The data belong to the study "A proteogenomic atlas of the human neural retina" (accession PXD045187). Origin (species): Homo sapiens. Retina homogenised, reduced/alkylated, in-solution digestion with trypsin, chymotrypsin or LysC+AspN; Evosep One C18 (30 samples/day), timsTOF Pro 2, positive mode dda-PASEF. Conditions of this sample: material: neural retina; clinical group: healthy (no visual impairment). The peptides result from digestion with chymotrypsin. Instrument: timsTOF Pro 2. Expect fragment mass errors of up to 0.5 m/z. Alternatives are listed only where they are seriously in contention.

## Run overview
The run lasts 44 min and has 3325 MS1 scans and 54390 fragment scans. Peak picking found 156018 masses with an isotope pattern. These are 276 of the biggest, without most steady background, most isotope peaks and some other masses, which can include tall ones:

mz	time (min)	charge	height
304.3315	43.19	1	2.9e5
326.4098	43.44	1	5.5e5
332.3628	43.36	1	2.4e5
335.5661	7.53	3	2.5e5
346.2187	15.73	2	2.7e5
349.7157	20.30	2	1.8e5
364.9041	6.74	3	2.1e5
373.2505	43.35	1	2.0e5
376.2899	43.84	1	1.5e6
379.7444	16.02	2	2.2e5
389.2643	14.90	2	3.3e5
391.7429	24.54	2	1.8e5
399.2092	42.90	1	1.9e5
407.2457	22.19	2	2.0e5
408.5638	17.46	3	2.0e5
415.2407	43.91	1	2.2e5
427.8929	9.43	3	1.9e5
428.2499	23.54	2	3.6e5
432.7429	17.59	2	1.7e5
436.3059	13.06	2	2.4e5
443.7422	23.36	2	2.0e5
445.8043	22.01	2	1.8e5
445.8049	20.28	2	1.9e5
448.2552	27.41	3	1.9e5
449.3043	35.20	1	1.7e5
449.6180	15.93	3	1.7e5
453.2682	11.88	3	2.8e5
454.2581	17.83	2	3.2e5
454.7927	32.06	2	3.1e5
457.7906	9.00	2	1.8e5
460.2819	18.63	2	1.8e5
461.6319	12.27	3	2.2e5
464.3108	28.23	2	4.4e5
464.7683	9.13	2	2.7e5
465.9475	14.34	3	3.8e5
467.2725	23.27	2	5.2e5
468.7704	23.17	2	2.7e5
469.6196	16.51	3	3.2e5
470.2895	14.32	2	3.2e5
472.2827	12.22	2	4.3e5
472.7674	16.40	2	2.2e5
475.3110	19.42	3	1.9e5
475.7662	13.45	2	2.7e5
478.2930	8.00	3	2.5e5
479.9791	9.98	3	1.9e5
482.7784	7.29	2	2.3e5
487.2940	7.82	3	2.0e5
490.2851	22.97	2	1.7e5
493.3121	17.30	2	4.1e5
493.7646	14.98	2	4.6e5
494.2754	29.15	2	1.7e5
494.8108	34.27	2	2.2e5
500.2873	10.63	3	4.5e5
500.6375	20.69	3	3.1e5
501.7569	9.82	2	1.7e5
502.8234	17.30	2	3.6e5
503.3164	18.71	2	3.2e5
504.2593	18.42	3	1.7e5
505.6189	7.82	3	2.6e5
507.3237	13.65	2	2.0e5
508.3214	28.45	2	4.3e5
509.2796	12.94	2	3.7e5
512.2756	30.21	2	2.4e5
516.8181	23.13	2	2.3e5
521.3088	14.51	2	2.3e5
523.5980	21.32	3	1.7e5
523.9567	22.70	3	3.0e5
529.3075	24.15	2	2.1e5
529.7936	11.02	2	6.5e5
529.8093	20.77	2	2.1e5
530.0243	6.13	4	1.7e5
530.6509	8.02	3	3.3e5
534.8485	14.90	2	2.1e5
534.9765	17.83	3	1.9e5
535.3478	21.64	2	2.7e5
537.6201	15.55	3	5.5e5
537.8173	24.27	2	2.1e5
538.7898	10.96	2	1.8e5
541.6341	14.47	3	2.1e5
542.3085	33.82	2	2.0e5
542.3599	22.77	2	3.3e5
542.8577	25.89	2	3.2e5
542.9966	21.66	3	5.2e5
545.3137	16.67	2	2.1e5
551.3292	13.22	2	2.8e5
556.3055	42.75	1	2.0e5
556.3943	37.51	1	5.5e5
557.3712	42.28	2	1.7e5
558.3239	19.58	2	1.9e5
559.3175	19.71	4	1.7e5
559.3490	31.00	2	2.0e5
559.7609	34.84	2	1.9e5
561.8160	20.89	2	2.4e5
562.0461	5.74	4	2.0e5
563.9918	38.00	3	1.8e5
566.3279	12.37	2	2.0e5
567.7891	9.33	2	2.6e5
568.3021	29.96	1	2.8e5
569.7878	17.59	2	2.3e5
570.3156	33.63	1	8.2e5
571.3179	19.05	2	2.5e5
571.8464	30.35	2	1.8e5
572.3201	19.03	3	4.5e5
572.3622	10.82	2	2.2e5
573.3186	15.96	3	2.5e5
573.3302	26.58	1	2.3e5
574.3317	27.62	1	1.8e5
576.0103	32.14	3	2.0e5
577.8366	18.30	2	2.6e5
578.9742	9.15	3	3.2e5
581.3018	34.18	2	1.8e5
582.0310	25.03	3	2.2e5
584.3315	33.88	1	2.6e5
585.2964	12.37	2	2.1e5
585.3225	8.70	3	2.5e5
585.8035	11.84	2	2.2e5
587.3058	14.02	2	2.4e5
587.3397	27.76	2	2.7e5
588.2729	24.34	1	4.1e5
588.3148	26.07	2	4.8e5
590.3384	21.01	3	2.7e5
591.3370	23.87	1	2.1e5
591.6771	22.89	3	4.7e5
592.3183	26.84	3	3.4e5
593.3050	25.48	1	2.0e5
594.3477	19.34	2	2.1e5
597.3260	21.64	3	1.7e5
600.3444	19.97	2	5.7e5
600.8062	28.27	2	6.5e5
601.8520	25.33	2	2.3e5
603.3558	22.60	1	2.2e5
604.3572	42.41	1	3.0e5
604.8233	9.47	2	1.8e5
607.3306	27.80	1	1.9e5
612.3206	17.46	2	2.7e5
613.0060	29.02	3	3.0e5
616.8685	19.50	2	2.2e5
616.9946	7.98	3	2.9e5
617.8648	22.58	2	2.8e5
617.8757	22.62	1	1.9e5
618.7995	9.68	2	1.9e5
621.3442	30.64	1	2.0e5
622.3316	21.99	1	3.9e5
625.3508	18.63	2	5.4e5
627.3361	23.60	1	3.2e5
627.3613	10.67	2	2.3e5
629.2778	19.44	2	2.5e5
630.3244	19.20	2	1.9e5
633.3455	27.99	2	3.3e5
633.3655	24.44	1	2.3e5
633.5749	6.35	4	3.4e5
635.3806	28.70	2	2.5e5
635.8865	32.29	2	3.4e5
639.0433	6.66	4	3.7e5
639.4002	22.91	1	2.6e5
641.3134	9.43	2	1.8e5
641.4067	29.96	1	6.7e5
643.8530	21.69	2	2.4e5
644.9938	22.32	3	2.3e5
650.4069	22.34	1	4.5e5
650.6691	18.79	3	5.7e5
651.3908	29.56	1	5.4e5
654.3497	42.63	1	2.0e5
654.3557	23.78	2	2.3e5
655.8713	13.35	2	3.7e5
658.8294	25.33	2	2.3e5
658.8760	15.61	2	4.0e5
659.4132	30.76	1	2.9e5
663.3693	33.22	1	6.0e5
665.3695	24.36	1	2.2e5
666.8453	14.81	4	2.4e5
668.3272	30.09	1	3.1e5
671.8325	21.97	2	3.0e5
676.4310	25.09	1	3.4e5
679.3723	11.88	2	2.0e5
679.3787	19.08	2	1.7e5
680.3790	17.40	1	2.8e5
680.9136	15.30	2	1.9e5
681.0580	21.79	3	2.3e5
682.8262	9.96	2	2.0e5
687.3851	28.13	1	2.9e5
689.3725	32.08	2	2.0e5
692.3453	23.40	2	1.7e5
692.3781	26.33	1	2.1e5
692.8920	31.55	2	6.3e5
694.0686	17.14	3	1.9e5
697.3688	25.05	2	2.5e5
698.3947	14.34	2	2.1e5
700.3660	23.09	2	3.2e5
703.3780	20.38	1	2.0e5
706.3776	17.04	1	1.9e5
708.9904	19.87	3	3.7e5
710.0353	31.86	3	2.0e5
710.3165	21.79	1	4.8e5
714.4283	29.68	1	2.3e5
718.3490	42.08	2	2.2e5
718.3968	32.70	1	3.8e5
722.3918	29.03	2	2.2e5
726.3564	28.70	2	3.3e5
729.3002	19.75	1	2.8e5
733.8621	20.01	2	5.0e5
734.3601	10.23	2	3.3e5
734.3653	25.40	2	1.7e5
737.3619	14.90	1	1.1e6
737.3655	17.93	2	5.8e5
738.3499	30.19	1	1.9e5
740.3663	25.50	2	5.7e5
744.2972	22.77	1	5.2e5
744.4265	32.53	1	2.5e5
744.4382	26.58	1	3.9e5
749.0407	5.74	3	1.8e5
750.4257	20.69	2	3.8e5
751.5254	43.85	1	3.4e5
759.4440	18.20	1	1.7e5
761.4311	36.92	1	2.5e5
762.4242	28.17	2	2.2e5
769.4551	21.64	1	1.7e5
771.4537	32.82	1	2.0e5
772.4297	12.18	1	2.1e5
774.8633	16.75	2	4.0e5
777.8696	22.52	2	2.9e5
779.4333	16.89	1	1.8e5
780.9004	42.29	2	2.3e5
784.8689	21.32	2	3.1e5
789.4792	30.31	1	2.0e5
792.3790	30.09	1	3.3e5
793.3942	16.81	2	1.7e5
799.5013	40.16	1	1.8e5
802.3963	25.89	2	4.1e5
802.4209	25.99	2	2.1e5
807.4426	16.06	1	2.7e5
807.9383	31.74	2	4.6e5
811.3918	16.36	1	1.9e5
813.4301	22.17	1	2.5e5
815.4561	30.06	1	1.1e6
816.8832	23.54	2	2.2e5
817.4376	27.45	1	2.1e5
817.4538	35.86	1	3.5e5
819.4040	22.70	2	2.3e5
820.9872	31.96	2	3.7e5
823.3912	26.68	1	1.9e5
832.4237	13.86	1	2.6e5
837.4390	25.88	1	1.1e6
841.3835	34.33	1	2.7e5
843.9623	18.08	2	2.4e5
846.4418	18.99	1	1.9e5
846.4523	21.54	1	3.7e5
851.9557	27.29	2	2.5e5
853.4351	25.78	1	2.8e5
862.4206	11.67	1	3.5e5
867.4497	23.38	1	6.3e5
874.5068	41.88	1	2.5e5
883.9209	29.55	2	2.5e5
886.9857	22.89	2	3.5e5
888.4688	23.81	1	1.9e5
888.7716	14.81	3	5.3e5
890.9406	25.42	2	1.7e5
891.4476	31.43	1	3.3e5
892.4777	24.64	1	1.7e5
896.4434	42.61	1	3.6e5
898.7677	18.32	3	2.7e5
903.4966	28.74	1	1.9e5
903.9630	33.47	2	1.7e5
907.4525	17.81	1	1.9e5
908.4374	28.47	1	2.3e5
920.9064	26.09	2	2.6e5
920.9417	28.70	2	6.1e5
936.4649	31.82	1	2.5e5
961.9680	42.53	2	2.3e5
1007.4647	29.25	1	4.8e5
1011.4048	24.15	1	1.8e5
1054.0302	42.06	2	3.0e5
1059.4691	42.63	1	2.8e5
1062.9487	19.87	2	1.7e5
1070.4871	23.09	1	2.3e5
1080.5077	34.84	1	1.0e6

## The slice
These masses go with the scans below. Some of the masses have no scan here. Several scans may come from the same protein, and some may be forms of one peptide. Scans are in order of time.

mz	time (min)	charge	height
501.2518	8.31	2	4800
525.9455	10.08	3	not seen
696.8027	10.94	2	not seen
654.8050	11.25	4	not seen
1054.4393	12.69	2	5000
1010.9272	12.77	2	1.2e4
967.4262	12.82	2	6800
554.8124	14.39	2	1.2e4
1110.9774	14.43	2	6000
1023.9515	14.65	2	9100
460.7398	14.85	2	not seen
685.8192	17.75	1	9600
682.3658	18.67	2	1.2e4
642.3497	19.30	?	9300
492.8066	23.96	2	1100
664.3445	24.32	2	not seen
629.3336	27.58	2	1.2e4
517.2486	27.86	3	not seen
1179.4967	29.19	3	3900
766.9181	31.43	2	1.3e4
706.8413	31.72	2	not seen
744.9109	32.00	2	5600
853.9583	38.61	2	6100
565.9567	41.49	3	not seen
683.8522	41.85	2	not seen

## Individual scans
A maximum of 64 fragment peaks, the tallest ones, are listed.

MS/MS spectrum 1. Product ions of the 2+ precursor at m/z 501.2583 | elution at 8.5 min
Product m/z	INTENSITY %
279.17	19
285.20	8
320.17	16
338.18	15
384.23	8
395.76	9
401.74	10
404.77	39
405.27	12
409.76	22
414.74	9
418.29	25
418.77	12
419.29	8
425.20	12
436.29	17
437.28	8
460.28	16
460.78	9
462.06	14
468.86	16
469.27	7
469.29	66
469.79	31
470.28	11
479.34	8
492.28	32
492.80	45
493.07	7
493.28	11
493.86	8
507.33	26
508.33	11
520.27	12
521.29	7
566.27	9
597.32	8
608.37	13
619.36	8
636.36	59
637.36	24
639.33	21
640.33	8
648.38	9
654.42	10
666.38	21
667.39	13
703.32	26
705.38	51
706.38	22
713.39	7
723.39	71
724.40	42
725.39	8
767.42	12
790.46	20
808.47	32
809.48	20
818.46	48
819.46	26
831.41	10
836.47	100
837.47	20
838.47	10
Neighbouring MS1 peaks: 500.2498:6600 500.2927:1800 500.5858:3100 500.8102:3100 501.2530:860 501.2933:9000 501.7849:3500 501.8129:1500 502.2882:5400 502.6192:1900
Annotated peaks:
279.17: y2
418.29: b4-H2O
436.29: b4
479.34: a5
492.28: precursor-H2O^2
507.33: b5
508.33: b5 13C
566.27: y5
619.36: b6-NH3
636.36: b6
637.36: b6 13C
703.32: y6
705.38: b7-H2O
723.39: b7
724.40: b7 13C
818.46: b8-H2O
831.41: y7
836.47: b8
837.47: b8 13C
Proposed peptide: GLKHAESIM(ox)
Estimated confidence: 0.99
Next best: none close
Source protein: Cdc42 effector protein 4 (CDC42EP4, Q9H3Q1)

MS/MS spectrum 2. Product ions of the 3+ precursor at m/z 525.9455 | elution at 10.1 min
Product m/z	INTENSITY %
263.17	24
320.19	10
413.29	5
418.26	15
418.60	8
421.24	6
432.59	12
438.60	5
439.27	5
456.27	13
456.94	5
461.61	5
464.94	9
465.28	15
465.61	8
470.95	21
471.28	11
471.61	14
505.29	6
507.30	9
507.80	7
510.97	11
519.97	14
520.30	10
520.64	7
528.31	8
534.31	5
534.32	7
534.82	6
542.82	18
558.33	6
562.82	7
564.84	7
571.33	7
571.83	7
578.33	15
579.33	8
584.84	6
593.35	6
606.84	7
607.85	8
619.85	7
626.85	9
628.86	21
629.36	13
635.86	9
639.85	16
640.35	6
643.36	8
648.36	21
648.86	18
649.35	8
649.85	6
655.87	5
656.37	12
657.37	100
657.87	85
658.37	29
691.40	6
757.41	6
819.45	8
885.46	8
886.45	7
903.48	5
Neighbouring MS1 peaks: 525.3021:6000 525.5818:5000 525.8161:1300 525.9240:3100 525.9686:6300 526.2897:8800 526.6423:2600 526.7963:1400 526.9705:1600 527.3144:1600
Annotated peaks:
263.17: y2
320.19: y3
413.29: b3
421.24: y4
471.28: b13^3
507.30: b8^2
519.97: precursor-H2O^3
528.31: b4
542.82: b9^2
578.33: b10^2
628.86: b11^2
648.36: b12-H2O^2
656.37: b5
657.37: b12^2
691.40: y7
757.41: b6
819.45: y8
885.46: b7
Proposed peptide: RQKDQTQKAATGPF
Estimated confidence: 0.99
Next best: none close
Source protein: Tropomodulin-2 (TMOD2, Q9NZR1)

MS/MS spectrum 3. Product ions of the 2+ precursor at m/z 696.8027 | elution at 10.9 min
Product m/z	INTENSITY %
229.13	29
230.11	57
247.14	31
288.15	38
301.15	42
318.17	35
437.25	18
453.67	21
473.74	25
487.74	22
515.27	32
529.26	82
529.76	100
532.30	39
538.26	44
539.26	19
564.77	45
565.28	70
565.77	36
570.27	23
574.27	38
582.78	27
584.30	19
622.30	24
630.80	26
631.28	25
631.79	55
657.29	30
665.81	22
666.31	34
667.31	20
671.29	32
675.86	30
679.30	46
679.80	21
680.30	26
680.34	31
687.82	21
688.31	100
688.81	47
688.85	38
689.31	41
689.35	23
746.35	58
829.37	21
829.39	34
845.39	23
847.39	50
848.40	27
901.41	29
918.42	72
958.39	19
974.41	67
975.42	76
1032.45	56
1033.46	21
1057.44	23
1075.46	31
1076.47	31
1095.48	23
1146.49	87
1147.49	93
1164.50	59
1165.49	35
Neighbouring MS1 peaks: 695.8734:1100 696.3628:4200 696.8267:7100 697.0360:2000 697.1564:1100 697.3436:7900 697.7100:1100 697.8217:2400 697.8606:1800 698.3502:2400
Annotated peaks:
229.13: b2
247.14: y2
318.17: y3
437.25: b4-NH3
487.74: b8^2
582.78: y10^2
584.30: b5-NH3
630.80: b11^2 or y11-H2O^2
687.82: precursor-H2O^2
845.39: b7
974.41: b8
1057.44: b9-H2O
1075.46: b9
1146.49: b10
1164.50: y10
1165.49: y10 13C
Proposed peptide: NNPKFDEETANN
Estimated confidence: 0.99
Next best: none close
Source protein: Tropomodulin-2 (TMOD2, Q9NZR1)

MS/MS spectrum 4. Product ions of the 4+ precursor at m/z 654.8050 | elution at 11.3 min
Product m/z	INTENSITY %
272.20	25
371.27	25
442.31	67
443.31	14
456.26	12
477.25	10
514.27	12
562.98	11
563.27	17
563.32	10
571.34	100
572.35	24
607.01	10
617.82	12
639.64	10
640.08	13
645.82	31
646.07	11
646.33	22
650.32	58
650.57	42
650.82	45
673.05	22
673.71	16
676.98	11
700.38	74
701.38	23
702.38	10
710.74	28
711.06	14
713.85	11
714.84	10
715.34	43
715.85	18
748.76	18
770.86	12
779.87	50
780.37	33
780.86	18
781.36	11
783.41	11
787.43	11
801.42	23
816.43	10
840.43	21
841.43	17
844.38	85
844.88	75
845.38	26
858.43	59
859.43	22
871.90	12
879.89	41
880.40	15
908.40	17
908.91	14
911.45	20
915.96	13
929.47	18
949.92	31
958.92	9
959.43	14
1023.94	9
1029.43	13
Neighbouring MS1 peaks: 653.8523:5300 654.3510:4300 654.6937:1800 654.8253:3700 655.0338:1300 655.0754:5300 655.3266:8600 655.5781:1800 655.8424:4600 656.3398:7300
Annotated peaks:
272.20: y2
371.27: y3
442.31: y4
443.31: y4 13C
571.34: y5
572.35: y5 13C
650.32: precursor-H2O^4
700.38: y6
701.38: y6 13C
715.34: b15^2
779.87: b16^2
783.41: y7-H2O
801.42: y7
840.43: y8-H2O
844.38: b17^2
858.43: y8
879.89: b18^2
908.40: b19^2
911.45: y9-H2O
929.47: y9
949.92: b20-H2O^2
958.92: b20^2
1023.94: b21^2
Proposed peptide: SSSPVKKANDGEGGDEEAGTEEAVPR
Estimated confidence: 0.99
Next best: none close
Source protein: Cdc42 effector protein 4 (CDC42EP4, Q9H3Q1)

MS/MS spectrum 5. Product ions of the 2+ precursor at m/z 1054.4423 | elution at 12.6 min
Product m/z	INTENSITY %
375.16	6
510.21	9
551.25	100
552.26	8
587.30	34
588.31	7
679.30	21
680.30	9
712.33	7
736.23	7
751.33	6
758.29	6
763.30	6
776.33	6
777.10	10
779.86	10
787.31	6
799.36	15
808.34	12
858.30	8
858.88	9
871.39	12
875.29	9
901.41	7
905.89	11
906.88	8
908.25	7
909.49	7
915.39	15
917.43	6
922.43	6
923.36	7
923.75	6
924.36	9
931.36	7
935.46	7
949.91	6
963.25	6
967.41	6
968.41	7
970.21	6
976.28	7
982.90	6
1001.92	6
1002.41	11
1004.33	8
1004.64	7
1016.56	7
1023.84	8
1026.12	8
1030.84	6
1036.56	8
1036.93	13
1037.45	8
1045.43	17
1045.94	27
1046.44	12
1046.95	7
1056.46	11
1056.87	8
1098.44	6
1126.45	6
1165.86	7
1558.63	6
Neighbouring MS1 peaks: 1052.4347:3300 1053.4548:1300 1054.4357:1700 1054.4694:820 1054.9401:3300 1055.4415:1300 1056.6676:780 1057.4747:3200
Annotated peaks:
551.25: y6
552.26: y6 13C
587.30: b6
588.31: b6 13C
679.30: y7
680.30: y7 13C
799.36: b8
808.34: y8
871.39: b17^2
923.36: y9
967.41: b10-H2O
968.41: b10-NH3
1036.56: y10
1045.43: precursor-H2O^2
Proposed peptide: NSKAGEPDGESLDEQPSSSSS
Estimated confidence: 0.99
Next best: none close
Source protein: Cdc42 effector protein 4 (CDC42EP4, Q9H3Q1)

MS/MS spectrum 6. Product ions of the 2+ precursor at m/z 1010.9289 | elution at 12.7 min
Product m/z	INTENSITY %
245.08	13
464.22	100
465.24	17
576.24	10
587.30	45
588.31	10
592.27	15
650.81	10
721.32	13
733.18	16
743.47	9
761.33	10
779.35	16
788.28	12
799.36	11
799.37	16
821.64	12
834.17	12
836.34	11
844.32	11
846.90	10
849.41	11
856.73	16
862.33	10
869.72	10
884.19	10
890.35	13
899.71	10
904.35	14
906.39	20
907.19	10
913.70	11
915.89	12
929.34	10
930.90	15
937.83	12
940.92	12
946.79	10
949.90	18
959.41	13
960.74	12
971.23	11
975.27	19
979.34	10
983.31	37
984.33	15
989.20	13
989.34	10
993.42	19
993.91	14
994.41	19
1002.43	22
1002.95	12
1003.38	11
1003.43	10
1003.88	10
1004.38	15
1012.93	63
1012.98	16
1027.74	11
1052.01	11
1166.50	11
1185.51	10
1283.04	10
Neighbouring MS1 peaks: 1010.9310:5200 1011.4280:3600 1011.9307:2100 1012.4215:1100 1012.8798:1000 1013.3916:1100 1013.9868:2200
Against scan 5, the neutral mass is about 87.03 Da lighter. Recurring here: scan 5's b6 and b8. Shifted by that mass: that scan's y6 to 464.22 (y5 here), y7 to 592.27 (y6 here), y8 to 721.32 (y7 here), y9 to 836.34 (y8 here).
Annotated peaks:
464.22: y5
465.24: y5 13C
587.30: b6
588.31: b6 13C
592.27: y6
721.32: y7
799.37: b8
836.34: y8
1185.51: b12
Proposed peptide: NSKAGEPDGESLDEQPSSSS
Estimated confidence: 0.90
Next best: none close
Source protein: Cdc42 effector protein 4 (CDC42EP4, Q9H3Q1)

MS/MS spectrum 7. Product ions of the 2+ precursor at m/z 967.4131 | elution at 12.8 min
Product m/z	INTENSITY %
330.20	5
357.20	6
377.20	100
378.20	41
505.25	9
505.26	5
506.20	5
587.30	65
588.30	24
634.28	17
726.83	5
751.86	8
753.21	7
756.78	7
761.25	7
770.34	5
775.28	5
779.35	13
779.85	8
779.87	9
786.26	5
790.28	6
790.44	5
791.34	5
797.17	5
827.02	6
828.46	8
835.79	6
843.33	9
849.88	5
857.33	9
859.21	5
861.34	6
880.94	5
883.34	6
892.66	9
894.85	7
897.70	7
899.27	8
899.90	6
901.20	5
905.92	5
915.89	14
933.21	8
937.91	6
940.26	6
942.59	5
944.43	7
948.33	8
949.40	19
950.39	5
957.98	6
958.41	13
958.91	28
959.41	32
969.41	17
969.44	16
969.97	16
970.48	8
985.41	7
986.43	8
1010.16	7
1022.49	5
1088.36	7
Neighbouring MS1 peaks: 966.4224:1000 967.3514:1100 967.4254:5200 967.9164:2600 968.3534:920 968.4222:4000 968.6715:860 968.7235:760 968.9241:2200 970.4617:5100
Relative to scan 6, this peptide measures about 87.03 Da lighter. Shared peaks include scan 6's b6. Moved by the same mass: that scan's y5 to 377.20 (y4 here), y6 to 505.25 (y5 here), y7 to 634.28 (y6 here).
Annotated peaks:
330.20: b3
377.20: y4
505.25: y5
587.30: b6
588.30: b6 13C
634.28: y6
779.35: b15^2
949.40: y9
950.39: y9 13C
958.41: precursor-H2O^2
985.41: b10
Proposed peptide: NSKAGEPDGESLDEQPSSS
Estimated confidence: 0.90
Next best: none close
Source protein: Cdc42 effector protein 4 (CDC42EP4, Q9H3Q1)

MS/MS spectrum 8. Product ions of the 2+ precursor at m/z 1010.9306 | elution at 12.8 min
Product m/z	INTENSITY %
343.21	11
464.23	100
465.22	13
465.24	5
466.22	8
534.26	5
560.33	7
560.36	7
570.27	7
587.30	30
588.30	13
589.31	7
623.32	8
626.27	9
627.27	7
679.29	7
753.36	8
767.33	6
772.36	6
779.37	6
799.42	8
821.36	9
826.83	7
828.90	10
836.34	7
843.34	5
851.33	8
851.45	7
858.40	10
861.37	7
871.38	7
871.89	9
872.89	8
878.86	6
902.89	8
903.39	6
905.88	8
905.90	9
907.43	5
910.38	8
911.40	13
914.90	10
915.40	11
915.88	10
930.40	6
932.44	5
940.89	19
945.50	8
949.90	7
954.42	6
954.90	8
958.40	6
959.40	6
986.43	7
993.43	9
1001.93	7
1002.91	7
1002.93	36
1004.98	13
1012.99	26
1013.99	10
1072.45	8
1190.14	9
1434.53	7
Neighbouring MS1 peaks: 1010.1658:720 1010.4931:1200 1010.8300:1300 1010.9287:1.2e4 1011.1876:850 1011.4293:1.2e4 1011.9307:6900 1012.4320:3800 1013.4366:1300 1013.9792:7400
The same precursor as scan 6 and at about the same time. Shared peaks include scan 6's b6, b8, y5 and y8.
Annotated peaks:
464.23: y5
465.22: y5 13C
570.27: b6-NH3
587.30: b6
588.30: b6 13C
799.42: b8
836.34: y8
910.38: y18^2
914.90: b18^2
932.44: y9-NH3
1001.93: precursor-H2O^2
1072.45: b11
1434.53: y14
Proposed peptide: NSKAGEPDGESLDEQPSSSS
Estimated confidence: 0.90
Next best: none close
Source protein: Cdc42 effector protein 4 (CDC42EP4, Q9H3Q1)

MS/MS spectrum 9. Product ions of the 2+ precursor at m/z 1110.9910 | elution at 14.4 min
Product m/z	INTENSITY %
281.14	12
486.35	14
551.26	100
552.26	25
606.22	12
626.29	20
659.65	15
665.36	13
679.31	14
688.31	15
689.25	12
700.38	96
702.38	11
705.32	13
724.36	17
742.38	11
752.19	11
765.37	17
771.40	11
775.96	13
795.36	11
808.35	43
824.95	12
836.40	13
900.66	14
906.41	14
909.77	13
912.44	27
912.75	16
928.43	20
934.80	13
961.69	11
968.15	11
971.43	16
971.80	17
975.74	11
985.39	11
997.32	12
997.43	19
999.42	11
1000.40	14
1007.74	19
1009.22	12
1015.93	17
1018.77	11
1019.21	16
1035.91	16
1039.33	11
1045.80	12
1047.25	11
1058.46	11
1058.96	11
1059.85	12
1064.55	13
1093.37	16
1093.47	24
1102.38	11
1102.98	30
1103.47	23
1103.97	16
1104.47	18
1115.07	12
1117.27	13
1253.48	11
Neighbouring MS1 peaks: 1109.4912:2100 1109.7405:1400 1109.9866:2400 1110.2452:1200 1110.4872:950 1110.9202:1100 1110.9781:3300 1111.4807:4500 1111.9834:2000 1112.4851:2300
Compared with scan 5, the neutral mass is about 113.10 Da heavier. Shared peaks include that scan's y6, y7 and y8. Moved by the same mass: that scan's b6 to 700.38 (b7 here), b8 to 912.44 (b9 here).
Annotated peaks:
486.35: a5
551.26: y6
552.26: y6 13C
679.31: y7
700.38: b7
808.35: y8
912.44: b9
997.43: y20^2
Proposed peptide: LNSKAGEPDGESLDEQPSSSSS
Estimated confidence: 0.90
Next best: none close
Source protein: Cdc42 effector protein 4 (CDC42EP4, Q9H3Q1)

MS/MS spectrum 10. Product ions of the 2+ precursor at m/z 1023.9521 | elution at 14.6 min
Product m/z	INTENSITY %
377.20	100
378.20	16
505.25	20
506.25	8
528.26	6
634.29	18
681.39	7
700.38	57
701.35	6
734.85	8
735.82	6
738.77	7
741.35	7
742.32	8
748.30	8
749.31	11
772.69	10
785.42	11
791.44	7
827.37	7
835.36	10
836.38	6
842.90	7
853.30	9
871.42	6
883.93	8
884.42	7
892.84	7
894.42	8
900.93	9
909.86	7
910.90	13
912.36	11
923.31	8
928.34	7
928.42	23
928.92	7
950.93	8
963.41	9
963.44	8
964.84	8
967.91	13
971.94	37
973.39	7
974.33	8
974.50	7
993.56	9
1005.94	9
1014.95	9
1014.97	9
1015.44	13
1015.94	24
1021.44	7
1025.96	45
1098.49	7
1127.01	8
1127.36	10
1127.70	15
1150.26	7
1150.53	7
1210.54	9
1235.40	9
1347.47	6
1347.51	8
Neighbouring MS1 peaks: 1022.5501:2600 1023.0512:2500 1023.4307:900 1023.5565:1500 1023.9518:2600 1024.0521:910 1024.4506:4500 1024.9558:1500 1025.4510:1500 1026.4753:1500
Relative to scan 7, the neutral mass is about 113.08 Da heavier. Recurring here: that scan's y4, y5 and y6. Shifted by that mass: scan 7's b6 to 700.38 (b7 here), b10 to 1098.49 (b11 here).
Annotated peaks:
377.20: y4
378.20: y4 13C
505.25: y5
506.25: y5 13C
634.29: y6
700.38: b7
701.35: b7 13C
749.31: y7
884.42: a9
894.42: b9-H2O
912.36: b9
967.91: y19^2
971.94: b19^2
1014.95: precursor-H2O^2
1015.94: precursor-NH3^2
1098.49: b11
1347.51: y13
Proposed peptide: LNSKAGEPDGESLDEQPSSS
Estimated confidence: 0.99
Next best: none close
Source protein: Cdc42 effector protein 4 (CDC42EP4, Q9H3Q1)

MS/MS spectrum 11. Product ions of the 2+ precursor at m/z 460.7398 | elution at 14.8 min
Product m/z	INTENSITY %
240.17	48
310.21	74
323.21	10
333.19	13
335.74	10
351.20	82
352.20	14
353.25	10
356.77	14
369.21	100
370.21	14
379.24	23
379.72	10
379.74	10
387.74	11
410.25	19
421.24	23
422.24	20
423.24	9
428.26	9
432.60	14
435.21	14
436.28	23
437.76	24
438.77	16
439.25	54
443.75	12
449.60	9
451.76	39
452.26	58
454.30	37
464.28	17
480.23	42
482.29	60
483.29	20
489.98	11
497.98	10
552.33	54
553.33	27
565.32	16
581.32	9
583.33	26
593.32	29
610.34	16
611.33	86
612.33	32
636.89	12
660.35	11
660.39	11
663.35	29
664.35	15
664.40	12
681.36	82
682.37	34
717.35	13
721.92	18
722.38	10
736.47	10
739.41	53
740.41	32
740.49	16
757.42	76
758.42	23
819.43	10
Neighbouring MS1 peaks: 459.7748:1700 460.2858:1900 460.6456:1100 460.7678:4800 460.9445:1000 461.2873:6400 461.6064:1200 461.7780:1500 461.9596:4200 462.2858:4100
Annotated peaks:
240.17: b2
310.21: y2
351.20: b3-H2O
369.21: b3
370.21: b3 13C
421.24: y3-H2O
439.25: y3
451.76: precursor-H2O^2
464.28: b4-H2O
482.29: b4
483.29: b4 13C
552.33: y4
593.32: b5-H2O
611.33: b5
612.33: b5 13C
663.35: y5-H2O
681.36: y5
682.37: y5 13C
722.38: b6-NH3
739.41: b6
740.41: b6 13C
Proposed peptide: (pyro)-QKELEKY
Estimated confidence: 0.95
Next best: none close
Source protein: Tropomodulin-2 (TMOD2, Q9NZR1) (or a close relative)

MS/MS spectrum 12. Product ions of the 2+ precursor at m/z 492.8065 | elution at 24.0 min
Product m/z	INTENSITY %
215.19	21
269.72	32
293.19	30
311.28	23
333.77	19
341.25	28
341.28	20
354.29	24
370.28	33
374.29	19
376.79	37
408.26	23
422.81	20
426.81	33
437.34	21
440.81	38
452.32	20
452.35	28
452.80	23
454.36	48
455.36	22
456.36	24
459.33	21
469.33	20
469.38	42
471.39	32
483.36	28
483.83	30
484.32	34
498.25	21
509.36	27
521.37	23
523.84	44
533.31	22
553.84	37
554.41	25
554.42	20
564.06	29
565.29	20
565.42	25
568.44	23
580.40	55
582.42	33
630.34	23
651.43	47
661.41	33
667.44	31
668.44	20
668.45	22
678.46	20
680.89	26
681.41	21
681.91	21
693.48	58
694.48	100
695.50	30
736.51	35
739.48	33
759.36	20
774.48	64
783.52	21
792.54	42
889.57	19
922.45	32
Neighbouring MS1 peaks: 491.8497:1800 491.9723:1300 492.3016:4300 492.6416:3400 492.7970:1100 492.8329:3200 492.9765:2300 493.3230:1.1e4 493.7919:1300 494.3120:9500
Annotated peaks:
452.35: b4
483.83: precursor-H2O^2
533.31: y5
580.40: b5
661.41: y6
693.48: b6
774.48: y7
792.54: b7
Proposed peptide: PILKQLVSS
Estimated confidence: 0.90
Next best: none close
Source protein: Cdc42 effector protein 4 (CDC42EP4, Q9H3Q1)

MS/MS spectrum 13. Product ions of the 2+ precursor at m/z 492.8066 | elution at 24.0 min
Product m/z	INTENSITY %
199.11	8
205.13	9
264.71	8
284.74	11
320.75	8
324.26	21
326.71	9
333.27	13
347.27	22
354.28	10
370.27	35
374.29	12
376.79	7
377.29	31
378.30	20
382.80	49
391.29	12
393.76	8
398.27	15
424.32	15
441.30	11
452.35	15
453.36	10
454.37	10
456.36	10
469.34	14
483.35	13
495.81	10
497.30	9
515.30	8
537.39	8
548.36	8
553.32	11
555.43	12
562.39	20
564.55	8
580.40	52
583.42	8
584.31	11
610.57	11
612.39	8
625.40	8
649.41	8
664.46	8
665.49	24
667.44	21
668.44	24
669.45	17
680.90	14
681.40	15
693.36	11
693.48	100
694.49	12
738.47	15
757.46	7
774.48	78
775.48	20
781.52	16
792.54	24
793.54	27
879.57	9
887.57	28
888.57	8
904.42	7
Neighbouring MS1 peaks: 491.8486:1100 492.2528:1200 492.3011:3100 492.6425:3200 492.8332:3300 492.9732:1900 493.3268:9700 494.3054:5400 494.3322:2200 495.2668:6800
Same precursor as scan 12 and at about the same time. The peaks in common include that scan's b4, b5, b6, b7 and y7.
Annotated peaks:
324.26: b3
452.35: b4
515.30: y5-H2O
562.39: b5-H2O
580.40: b5
693.48: b6
694.49: b6 13C
757.46: y7-NH3
774.48: y7
792.54: b7
879.57: b8
887.57: y8
888.57: y8 13C
Proposed peptide: PILKQLVSS
Estimated confidence: 0.99
Next best: none close
Source protein: Cdc42 effector protein 4 (CDC42EP4, Q9H3Q1)

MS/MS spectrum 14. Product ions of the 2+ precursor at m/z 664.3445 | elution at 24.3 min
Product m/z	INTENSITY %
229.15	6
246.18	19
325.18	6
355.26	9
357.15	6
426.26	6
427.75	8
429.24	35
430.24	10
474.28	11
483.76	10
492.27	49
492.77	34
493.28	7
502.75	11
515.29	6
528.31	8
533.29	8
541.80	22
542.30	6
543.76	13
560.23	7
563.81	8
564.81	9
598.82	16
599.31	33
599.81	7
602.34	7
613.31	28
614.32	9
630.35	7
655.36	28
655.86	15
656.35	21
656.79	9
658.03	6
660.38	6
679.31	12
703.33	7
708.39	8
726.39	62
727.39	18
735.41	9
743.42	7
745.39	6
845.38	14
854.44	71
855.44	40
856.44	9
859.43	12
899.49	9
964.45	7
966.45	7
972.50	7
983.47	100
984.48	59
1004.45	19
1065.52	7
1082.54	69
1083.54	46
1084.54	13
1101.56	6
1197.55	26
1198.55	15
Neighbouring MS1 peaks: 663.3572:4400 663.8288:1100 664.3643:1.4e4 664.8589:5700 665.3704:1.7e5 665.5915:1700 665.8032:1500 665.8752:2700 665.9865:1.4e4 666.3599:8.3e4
Annotated peaks:
229.15: y2-NH3
246.18: y2
427.75: b8^2
429.24: b4
430.24: b4 13C
474.28: y4
492.27: b9^2
541.80: b10^2
598.82: b11^2
602.34: y5
613.31: b6
614.32: b6 13C
655.36: precursor-H2O^2
708.39: b7-H2O
726.39: b7
727.39: b7 13C
854.44: b8
855.44: b8 13C
899.49: y8
966.45: b9-NH3
983.47: b9
984.48: b9 13C
1065.52: b10-NH3
1082.54: b10
1083.54: b10 13C
Proposed peptide: KANDPSLQEVNL
Estimated confidence: 0.99
Next best: none close
Source protein: Tropomodulin-2 (TMOD2, Q9NZR1)

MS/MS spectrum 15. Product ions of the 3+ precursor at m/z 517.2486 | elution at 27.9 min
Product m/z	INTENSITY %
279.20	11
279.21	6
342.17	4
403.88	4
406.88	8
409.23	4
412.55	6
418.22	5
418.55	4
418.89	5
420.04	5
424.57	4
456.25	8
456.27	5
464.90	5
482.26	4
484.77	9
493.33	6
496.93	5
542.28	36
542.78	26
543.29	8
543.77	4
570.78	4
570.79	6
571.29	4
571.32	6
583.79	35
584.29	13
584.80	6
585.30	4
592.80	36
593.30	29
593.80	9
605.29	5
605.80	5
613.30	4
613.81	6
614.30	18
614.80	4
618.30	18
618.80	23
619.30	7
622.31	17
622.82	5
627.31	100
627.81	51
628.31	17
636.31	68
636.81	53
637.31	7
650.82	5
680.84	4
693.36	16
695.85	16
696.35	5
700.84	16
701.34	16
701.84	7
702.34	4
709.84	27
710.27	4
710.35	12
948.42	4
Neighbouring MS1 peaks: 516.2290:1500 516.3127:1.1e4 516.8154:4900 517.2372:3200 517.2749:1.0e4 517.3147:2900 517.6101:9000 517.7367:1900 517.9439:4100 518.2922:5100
Annotated peaks:
279.20: y2
456.25: b9^2
484.77: b10^2
542.28: b11^2
583.79: b12-H2O^2
592.80: b12^2
627.31: b13-H2O^2
636.31: b13^2
693.36: b7
700.84: b14-H2O^2
709.84: b14^2
Proposed peptide: HVGRAGDAFGDTSFL
Estimated confidence: 0.99
Next best: none close
Source protein: Cdc42 effector protein 4 (CDC42EP4, Q9H3Q1)

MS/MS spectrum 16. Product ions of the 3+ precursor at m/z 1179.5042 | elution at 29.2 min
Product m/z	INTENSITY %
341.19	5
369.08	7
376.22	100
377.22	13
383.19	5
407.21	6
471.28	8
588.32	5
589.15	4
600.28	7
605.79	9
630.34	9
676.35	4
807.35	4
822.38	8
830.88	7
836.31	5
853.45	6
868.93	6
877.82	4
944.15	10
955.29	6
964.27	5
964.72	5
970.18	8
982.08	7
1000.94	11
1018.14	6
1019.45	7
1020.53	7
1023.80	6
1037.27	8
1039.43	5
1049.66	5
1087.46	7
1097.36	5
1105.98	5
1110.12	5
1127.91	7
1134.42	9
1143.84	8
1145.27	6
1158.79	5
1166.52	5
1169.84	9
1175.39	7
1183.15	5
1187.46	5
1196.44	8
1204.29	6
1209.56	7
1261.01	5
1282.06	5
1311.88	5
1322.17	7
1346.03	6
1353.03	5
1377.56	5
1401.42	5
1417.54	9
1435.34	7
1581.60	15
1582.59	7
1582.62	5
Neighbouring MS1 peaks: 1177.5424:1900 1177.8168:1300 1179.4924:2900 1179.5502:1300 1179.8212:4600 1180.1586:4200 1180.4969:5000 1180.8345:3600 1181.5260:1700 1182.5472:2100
Annotated peaks:
376.22: y3
377.22: y3 13C
676.35: y6
1019.45: b8
1134.42: b9
1196.44: b21^2
1417.54: y27^2
1581.60: b30^2
Proposed peptide: SIMDKEEWDPEEGEGGYHGDEGAAGTITQAPPY
Estimated confidence: 0.90
Next best: none close
Source protein: Cdc42 effector protein 4 (CDC42EP4, Q9H3Q1)

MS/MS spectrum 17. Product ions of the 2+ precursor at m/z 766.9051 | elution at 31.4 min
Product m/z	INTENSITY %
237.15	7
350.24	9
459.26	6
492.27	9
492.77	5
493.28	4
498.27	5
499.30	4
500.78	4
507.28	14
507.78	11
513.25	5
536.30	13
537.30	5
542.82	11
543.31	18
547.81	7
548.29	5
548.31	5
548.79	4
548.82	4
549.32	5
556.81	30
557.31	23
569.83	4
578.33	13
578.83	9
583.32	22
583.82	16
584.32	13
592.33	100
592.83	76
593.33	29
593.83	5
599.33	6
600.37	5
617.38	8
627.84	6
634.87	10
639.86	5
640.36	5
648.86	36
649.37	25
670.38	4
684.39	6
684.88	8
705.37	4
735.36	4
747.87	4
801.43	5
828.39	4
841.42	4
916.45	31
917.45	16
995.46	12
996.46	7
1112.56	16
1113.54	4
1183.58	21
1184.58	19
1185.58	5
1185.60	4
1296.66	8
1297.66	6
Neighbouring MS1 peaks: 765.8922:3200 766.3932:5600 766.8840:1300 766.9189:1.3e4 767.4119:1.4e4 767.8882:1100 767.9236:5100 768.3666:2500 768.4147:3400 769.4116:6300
Annotated peaks:
237.15: y2
350.24: y3
507.28: b10^2
536.30: y10-H2O^2
556.81: b11^2
583.32: b6-NH3
592.33: b12^2
599.33: y6-H2O
617.38: y6
648.86: b13^2
670.38: b7-NH3
801.43: b8
828.39: y8-H2O
916.45: b9
917.45: b9 13C
995.46: b10-H2O
1112.56: b11
1113.54: b11 13C
1183.58: b12
1184.58: b12 13C
1296.66: b13
1297.66: b13 13C
Proposed peptide: SLAATRSNDPVAIAF
Estimated confidence: 0.99
Next best: none close
Source protein: Tropomodulin-2 (TMOD2, Q9NZR1)

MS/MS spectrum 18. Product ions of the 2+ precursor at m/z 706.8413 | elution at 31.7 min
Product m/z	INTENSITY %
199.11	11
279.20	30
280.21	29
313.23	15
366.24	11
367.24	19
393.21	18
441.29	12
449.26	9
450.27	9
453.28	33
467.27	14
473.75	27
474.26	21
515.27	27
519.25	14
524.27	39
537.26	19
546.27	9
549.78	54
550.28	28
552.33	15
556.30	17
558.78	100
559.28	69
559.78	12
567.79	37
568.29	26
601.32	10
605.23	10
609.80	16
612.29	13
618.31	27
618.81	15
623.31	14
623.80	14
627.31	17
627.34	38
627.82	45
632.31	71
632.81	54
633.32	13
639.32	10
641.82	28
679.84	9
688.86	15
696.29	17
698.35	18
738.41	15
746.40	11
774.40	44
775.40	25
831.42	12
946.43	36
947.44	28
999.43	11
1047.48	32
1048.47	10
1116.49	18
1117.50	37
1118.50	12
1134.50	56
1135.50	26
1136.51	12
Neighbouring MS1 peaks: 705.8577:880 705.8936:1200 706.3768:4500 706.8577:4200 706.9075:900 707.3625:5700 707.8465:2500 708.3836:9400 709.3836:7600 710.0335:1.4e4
Against scan 15, this peptide measures about 137.06 Da lighter. Shared peaks include scan 15's y2. Shifted by that mass, divided by the ion's charge: scan 15's b7 to 556.30 (b6 here), b12^2 to 524.27 (b11^2 here), b13^2 to 567.79 (b12^2 here).
Annotated peaks:
279.20: y2
313.23: b3
366.24: y3 or b4-H2O
367.24: b4-NH3
441.29: b5
449.26: y4-H2O
467.27: y4
524.27: b11^2
556.30: b6
567.79: b12^2
627.34: b7
639.32: y6
746.40: a8
774.40: b8
775.40: b8 13C
831.42: b9
946.43: b10
1047.48: b11
1048.47: b11 13C
1116.49: b12-H2O
1117.50: b12-NH3
1118.50: b12-NH3 13C
1134.50: b12
1135.50: b12 13C
Proposed peptide: VGRAGDAFGDTSFL
Estimated confidence: 0.99
Next best: none close
Source protein: Cdc42 effector protein 4 (CDC42EP4, Q9H3Q1)

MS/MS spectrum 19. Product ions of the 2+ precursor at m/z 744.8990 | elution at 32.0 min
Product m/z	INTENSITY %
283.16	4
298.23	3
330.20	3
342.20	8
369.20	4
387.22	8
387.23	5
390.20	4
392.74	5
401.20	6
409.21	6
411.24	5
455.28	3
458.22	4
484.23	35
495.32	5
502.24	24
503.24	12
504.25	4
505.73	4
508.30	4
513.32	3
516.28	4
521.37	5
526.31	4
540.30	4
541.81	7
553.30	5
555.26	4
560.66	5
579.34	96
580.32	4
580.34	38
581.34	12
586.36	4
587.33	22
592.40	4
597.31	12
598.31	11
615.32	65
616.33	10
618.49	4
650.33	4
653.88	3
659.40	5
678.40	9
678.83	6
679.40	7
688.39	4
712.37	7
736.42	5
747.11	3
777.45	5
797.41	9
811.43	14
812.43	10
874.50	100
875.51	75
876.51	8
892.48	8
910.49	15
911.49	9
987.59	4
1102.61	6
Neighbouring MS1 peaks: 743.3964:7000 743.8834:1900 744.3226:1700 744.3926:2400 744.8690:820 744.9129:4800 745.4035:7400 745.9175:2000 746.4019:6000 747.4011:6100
Annotated peaks:
283.16: y2
369.20: b4-H2O
387.22: b4
484.23: b5-H2O
502.24: b5
579.34: y5
580.32: y5 13C
587.33: a6
597.31: b6-H2O
615.32: b6
616.33: b6 13C
678.40: y6
712.37: b7
777.45: y7
811.43: b8
874.50: y8
892.48: b9-H2O
910.49: b9
911.49: b9 13C
987.59: y9
1102.61: y10
Proposed peptide: GDLTDLPVVPKATY
Estimated confidence: 0.99
Next best: none close
Source protein: Cdc42 effector protein 4 (CDC42EP4, Q9H3Q1)

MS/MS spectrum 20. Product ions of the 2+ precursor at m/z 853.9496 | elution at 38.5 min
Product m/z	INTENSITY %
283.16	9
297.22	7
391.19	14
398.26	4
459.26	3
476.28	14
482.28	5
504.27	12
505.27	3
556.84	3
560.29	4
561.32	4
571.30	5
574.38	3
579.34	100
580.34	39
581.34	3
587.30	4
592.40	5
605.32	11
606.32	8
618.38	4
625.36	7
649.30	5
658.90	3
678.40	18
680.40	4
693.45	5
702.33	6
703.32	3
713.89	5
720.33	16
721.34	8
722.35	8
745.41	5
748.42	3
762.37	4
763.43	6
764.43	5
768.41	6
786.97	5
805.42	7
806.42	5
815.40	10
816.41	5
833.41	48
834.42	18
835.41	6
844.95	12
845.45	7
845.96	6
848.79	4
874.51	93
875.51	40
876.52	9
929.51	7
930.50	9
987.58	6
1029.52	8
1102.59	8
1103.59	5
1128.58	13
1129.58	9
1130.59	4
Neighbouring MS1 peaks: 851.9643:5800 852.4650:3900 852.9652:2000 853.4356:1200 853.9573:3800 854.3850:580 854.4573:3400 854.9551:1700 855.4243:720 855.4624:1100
Against scan 19, the neutral mass is about 218.10 Da heavier. Shared peaks include scan 19's y2, y5, y6, y8, y9 and y10. Shifted by that mass: scan 19's b4 to 605.32 (b6 here), b5 to 720.33 (b7 here), b6 to 833.41 (b8 here), b7 to 930.50 (b9 here), b8 to 1029.52 (b10 here).
Annotated peaks:
283.16: y2
391.19: b4
476.28: a5
482.28: y4
504.27: b5
505.27: b5 13C
561.32: y5-H2O
579.34: y5
580.34: y5 13C
587.30: b6-H2O
605.32: b6
658.90: y12^2
678.40: y6
702.33: b7-H2O
720.33: b7
721.34: b7 13C
805.42: a8
815.40: b8-H2O
816.41: b8-H2O 13C
833.41: b8
834.42: b8 13C
844.95: precursor-H2O^2
874.51: y8
875.51: y8 13C
930.50: b9
987.58: y9
1029.52: b10
1102.59: y10
1103.59: y10 13C
1128.58: b11
1129.58: b11 13C
Proposed peptide: AFGDLTDLPVVPKATY
Estimated confidence: 0.99
Next best: none close
Source protein: Cdc42 effector protein 4 (CDC42EP4, Q9H3Q1)

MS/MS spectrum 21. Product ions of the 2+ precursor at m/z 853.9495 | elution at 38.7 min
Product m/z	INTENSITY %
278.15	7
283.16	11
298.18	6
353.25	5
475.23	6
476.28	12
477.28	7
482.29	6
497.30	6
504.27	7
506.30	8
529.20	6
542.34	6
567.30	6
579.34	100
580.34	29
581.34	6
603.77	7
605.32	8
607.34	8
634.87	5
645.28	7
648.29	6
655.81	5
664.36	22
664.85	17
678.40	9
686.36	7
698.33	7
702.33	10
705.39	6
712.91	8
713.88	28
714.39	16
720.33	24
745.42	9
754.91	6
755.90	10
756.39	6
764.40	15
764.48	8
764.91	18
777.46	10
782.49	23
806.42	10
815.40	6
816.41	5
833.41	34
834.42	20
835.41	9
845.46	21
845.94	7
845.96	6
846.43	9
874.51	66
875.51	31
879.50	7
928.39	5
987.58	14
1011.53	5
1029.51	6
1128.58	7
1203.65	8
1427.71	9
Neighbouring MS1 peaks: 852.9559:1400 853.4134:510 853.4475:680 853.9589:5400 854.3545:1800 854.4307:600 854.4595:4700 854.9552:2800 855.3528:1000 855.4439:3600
The same precursor as scan 20 and at about the same time. Recurring here: scan 20's b10, b11, y2, y4, y5, y6, y8 and y9.
Annotated peaks:
283.16: y2
476.28: a5
482.29: y4
504.27: b5
579.34: y5
580.34: y5 13C
605.32: b6
678.40: y6
702.33: b7-H2O
712.91: b14^2
720.33: b7
777.46: y7
815.40: b8-H2O
833.41: b8
834.42: b8 13C
874.51: y8
875.51: y8 13C
987.58: y9
1011.53: b10-H2O
1029.51: b10
1128.58: b11
1203.65: y11
Proposed peptide: AFGDLTDLPVVPKATY
Estimated confidence: 0.99
Next best: none close
Source protein: Cdc42 effector protein 4 (CDC42EP4, Q9H3Q1)

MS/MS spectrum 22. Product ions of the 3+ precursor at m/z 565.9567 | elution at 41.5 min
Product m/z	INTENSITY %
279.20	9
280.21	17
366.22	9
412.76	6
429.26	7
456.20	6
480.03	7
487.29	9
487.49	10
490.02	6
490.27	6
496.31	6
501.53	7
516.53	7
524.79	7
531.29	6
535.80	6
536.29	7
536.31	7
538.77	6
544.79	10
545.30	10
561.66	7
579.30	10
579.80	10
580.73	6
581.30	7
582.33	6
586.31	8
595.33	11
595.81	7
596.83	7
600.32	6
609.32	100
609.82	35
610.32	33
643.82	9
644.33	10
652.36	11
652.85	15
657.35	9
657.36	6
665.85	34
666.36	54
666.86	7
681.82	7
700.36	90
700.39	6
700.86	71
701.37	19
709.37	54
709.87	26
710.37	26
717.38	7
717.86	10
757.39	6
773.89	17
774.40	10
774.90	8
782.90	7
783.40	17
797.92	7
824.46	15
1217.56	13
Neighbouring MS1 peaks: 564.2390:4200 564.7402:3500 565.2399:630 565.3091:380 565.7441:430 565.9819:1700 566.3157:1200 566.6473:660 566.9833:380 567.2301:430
Annotated peaks:
279.20: y2-H2O
487.49: b10^2
581.30: a6
609.32: b6
644.33: b13^2
666.36: b7
700.36: b14^2
Proposed peptide: EHAAAEGPPIVTLLDY
Estimated confidence: 0.90
Next best: none close
Source protein: Carnitine O-acetyltransferase (CRAT, P43155)

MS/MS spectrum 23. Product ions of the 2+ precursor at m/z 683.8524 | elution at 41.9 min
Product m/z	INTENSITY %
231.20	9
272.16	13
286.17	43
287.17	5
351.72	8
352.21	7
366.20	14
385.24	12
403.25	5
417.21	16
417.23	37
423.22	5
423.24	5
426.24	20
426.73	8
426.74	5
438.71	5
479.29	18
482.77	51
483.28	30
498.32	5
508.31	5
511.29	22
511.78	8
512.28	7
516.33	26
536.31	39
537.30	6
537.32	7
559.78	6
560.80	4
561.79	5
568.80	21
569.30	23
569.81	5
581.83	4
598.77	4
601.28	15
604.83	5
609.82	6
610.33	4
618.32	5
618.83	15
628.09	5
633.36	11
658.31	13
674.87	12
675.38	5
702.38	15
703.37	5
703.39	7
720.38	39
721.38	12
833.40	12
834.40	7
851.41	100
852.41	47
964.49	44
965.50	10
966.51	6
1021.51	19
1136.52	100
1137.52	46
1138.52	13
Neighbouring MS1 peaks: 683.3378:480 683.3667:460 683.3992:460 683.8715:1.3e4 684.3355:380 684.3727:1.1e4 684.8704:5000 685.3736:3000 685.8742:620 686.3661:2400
Annotated peaks:
231.20: y2
366.20: b3
385.24: y4-H2O
403.25: y4
426.24: b8^2
479.29: b4
482.77: b9^2
498.32: y5-H2O
508.31: a5
511.29: b10^2
516.33: y5
536.31: b5
537.30: b5 13C
568.80: b11^2
633.36: b6
674.87: precursor-H2O^2
702.38: b7-H2O
720.38: b7
721.38: b7 13C
833.40: b8-H2O
851.41: b8
852.41: b8 13C
964.49: b9
965.50: b9 13C
1021.51: b10
1136.52: b11
1137.52: b11 13C
Proposed peptide: HIDLGPSMLGDVL
Estimated confidence: 0.99
Next best: none close
Source protein: Cdc42 effector protein 4 (CDC42EP4, Q9H3Q1)

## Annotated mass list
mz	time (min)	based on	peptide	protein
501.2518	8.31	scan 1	GLKHAESIM(ox)	CDC42EP4
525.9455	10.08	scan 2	RQKDQTQKAATGPF	TMOD2
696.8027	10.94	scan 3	NNPKFDEETANN	TMOD2
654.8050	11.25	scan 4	SSSPVKKANDGEGGDEEAGTEEAVPR	CDC42EP4
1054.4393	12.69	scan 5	NSKAGEPDGESLDEQPSSSSS	CDC42EP4
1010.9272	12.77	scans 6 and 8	NSKAGEPDGESLDEQPSSSS	CDC42EP4
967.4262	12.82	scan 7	NSKAGEPDGESLDEQPSSS	CDC42EP4
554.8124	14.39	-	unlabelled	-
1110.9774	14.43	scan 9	LNSKAGEPDGESLDEQPSSSSS	CDC42EP4
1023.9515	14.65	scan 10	LNSKAGEPDGESLDEQPSSS	CDC42EP4
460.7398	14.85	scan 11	(pyro)-QKELEKY	TMOD2 (or a close relative)
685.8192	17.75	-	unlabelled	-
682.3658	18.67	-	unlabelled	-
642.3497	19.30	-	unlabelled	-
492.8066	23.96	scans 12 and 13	PILKQLVSS	CDC42EP4
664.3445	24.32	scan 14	KANDPSLQEVNL	TMOD2
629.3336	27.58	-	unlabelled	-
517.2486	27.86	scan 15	HVGRAGDAFGDTSFL	CDC42EP4
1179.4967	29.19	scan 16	SIMDKEEWDPEEGEGGYHGDEGAAGTITQAPPY	CDC42EP4
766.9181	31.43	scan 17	SLAATRSNDPVAIAF	TMOD2
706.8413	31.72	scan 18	VGRAGDAFGDTSFL	CDC42EP4
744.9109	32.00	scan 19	GDLTDLPVVPKATY	CDC42EP4
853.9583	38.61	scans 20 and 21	AFGDLTDLPVVPKATY	CDC42EP4
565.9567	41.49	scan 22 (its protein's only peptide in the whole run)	EHAAAEGPPIVTLLDY	CRAT (rests on one peptide)
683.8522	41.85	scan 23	HIDLGPSMLGDVL	CDC42EP4

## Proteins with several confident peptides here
- Scans 1, 4, 5, 6, 7, 8, 9, 10, 12, 13, 15, 16, 18, 19, 20, 21 and 23: 14 peptides of Cdc42 effector protein 4 (CDC42EP4, Q9H3Q1). These scans cover residues 2-10, 39-74, 140-165, 183-207 and 210-255 of its 356 residues.
- Scans 2, 3, 11, 14 and 17: 5 peptides of Tropomodulin-2 (TMOD2, Q9NZR1). These scans cover residues 6-12, 51-64, 145-156, 193-204 and 232-246 of its 351 residues. 1 of the peptides could also come from a close relative.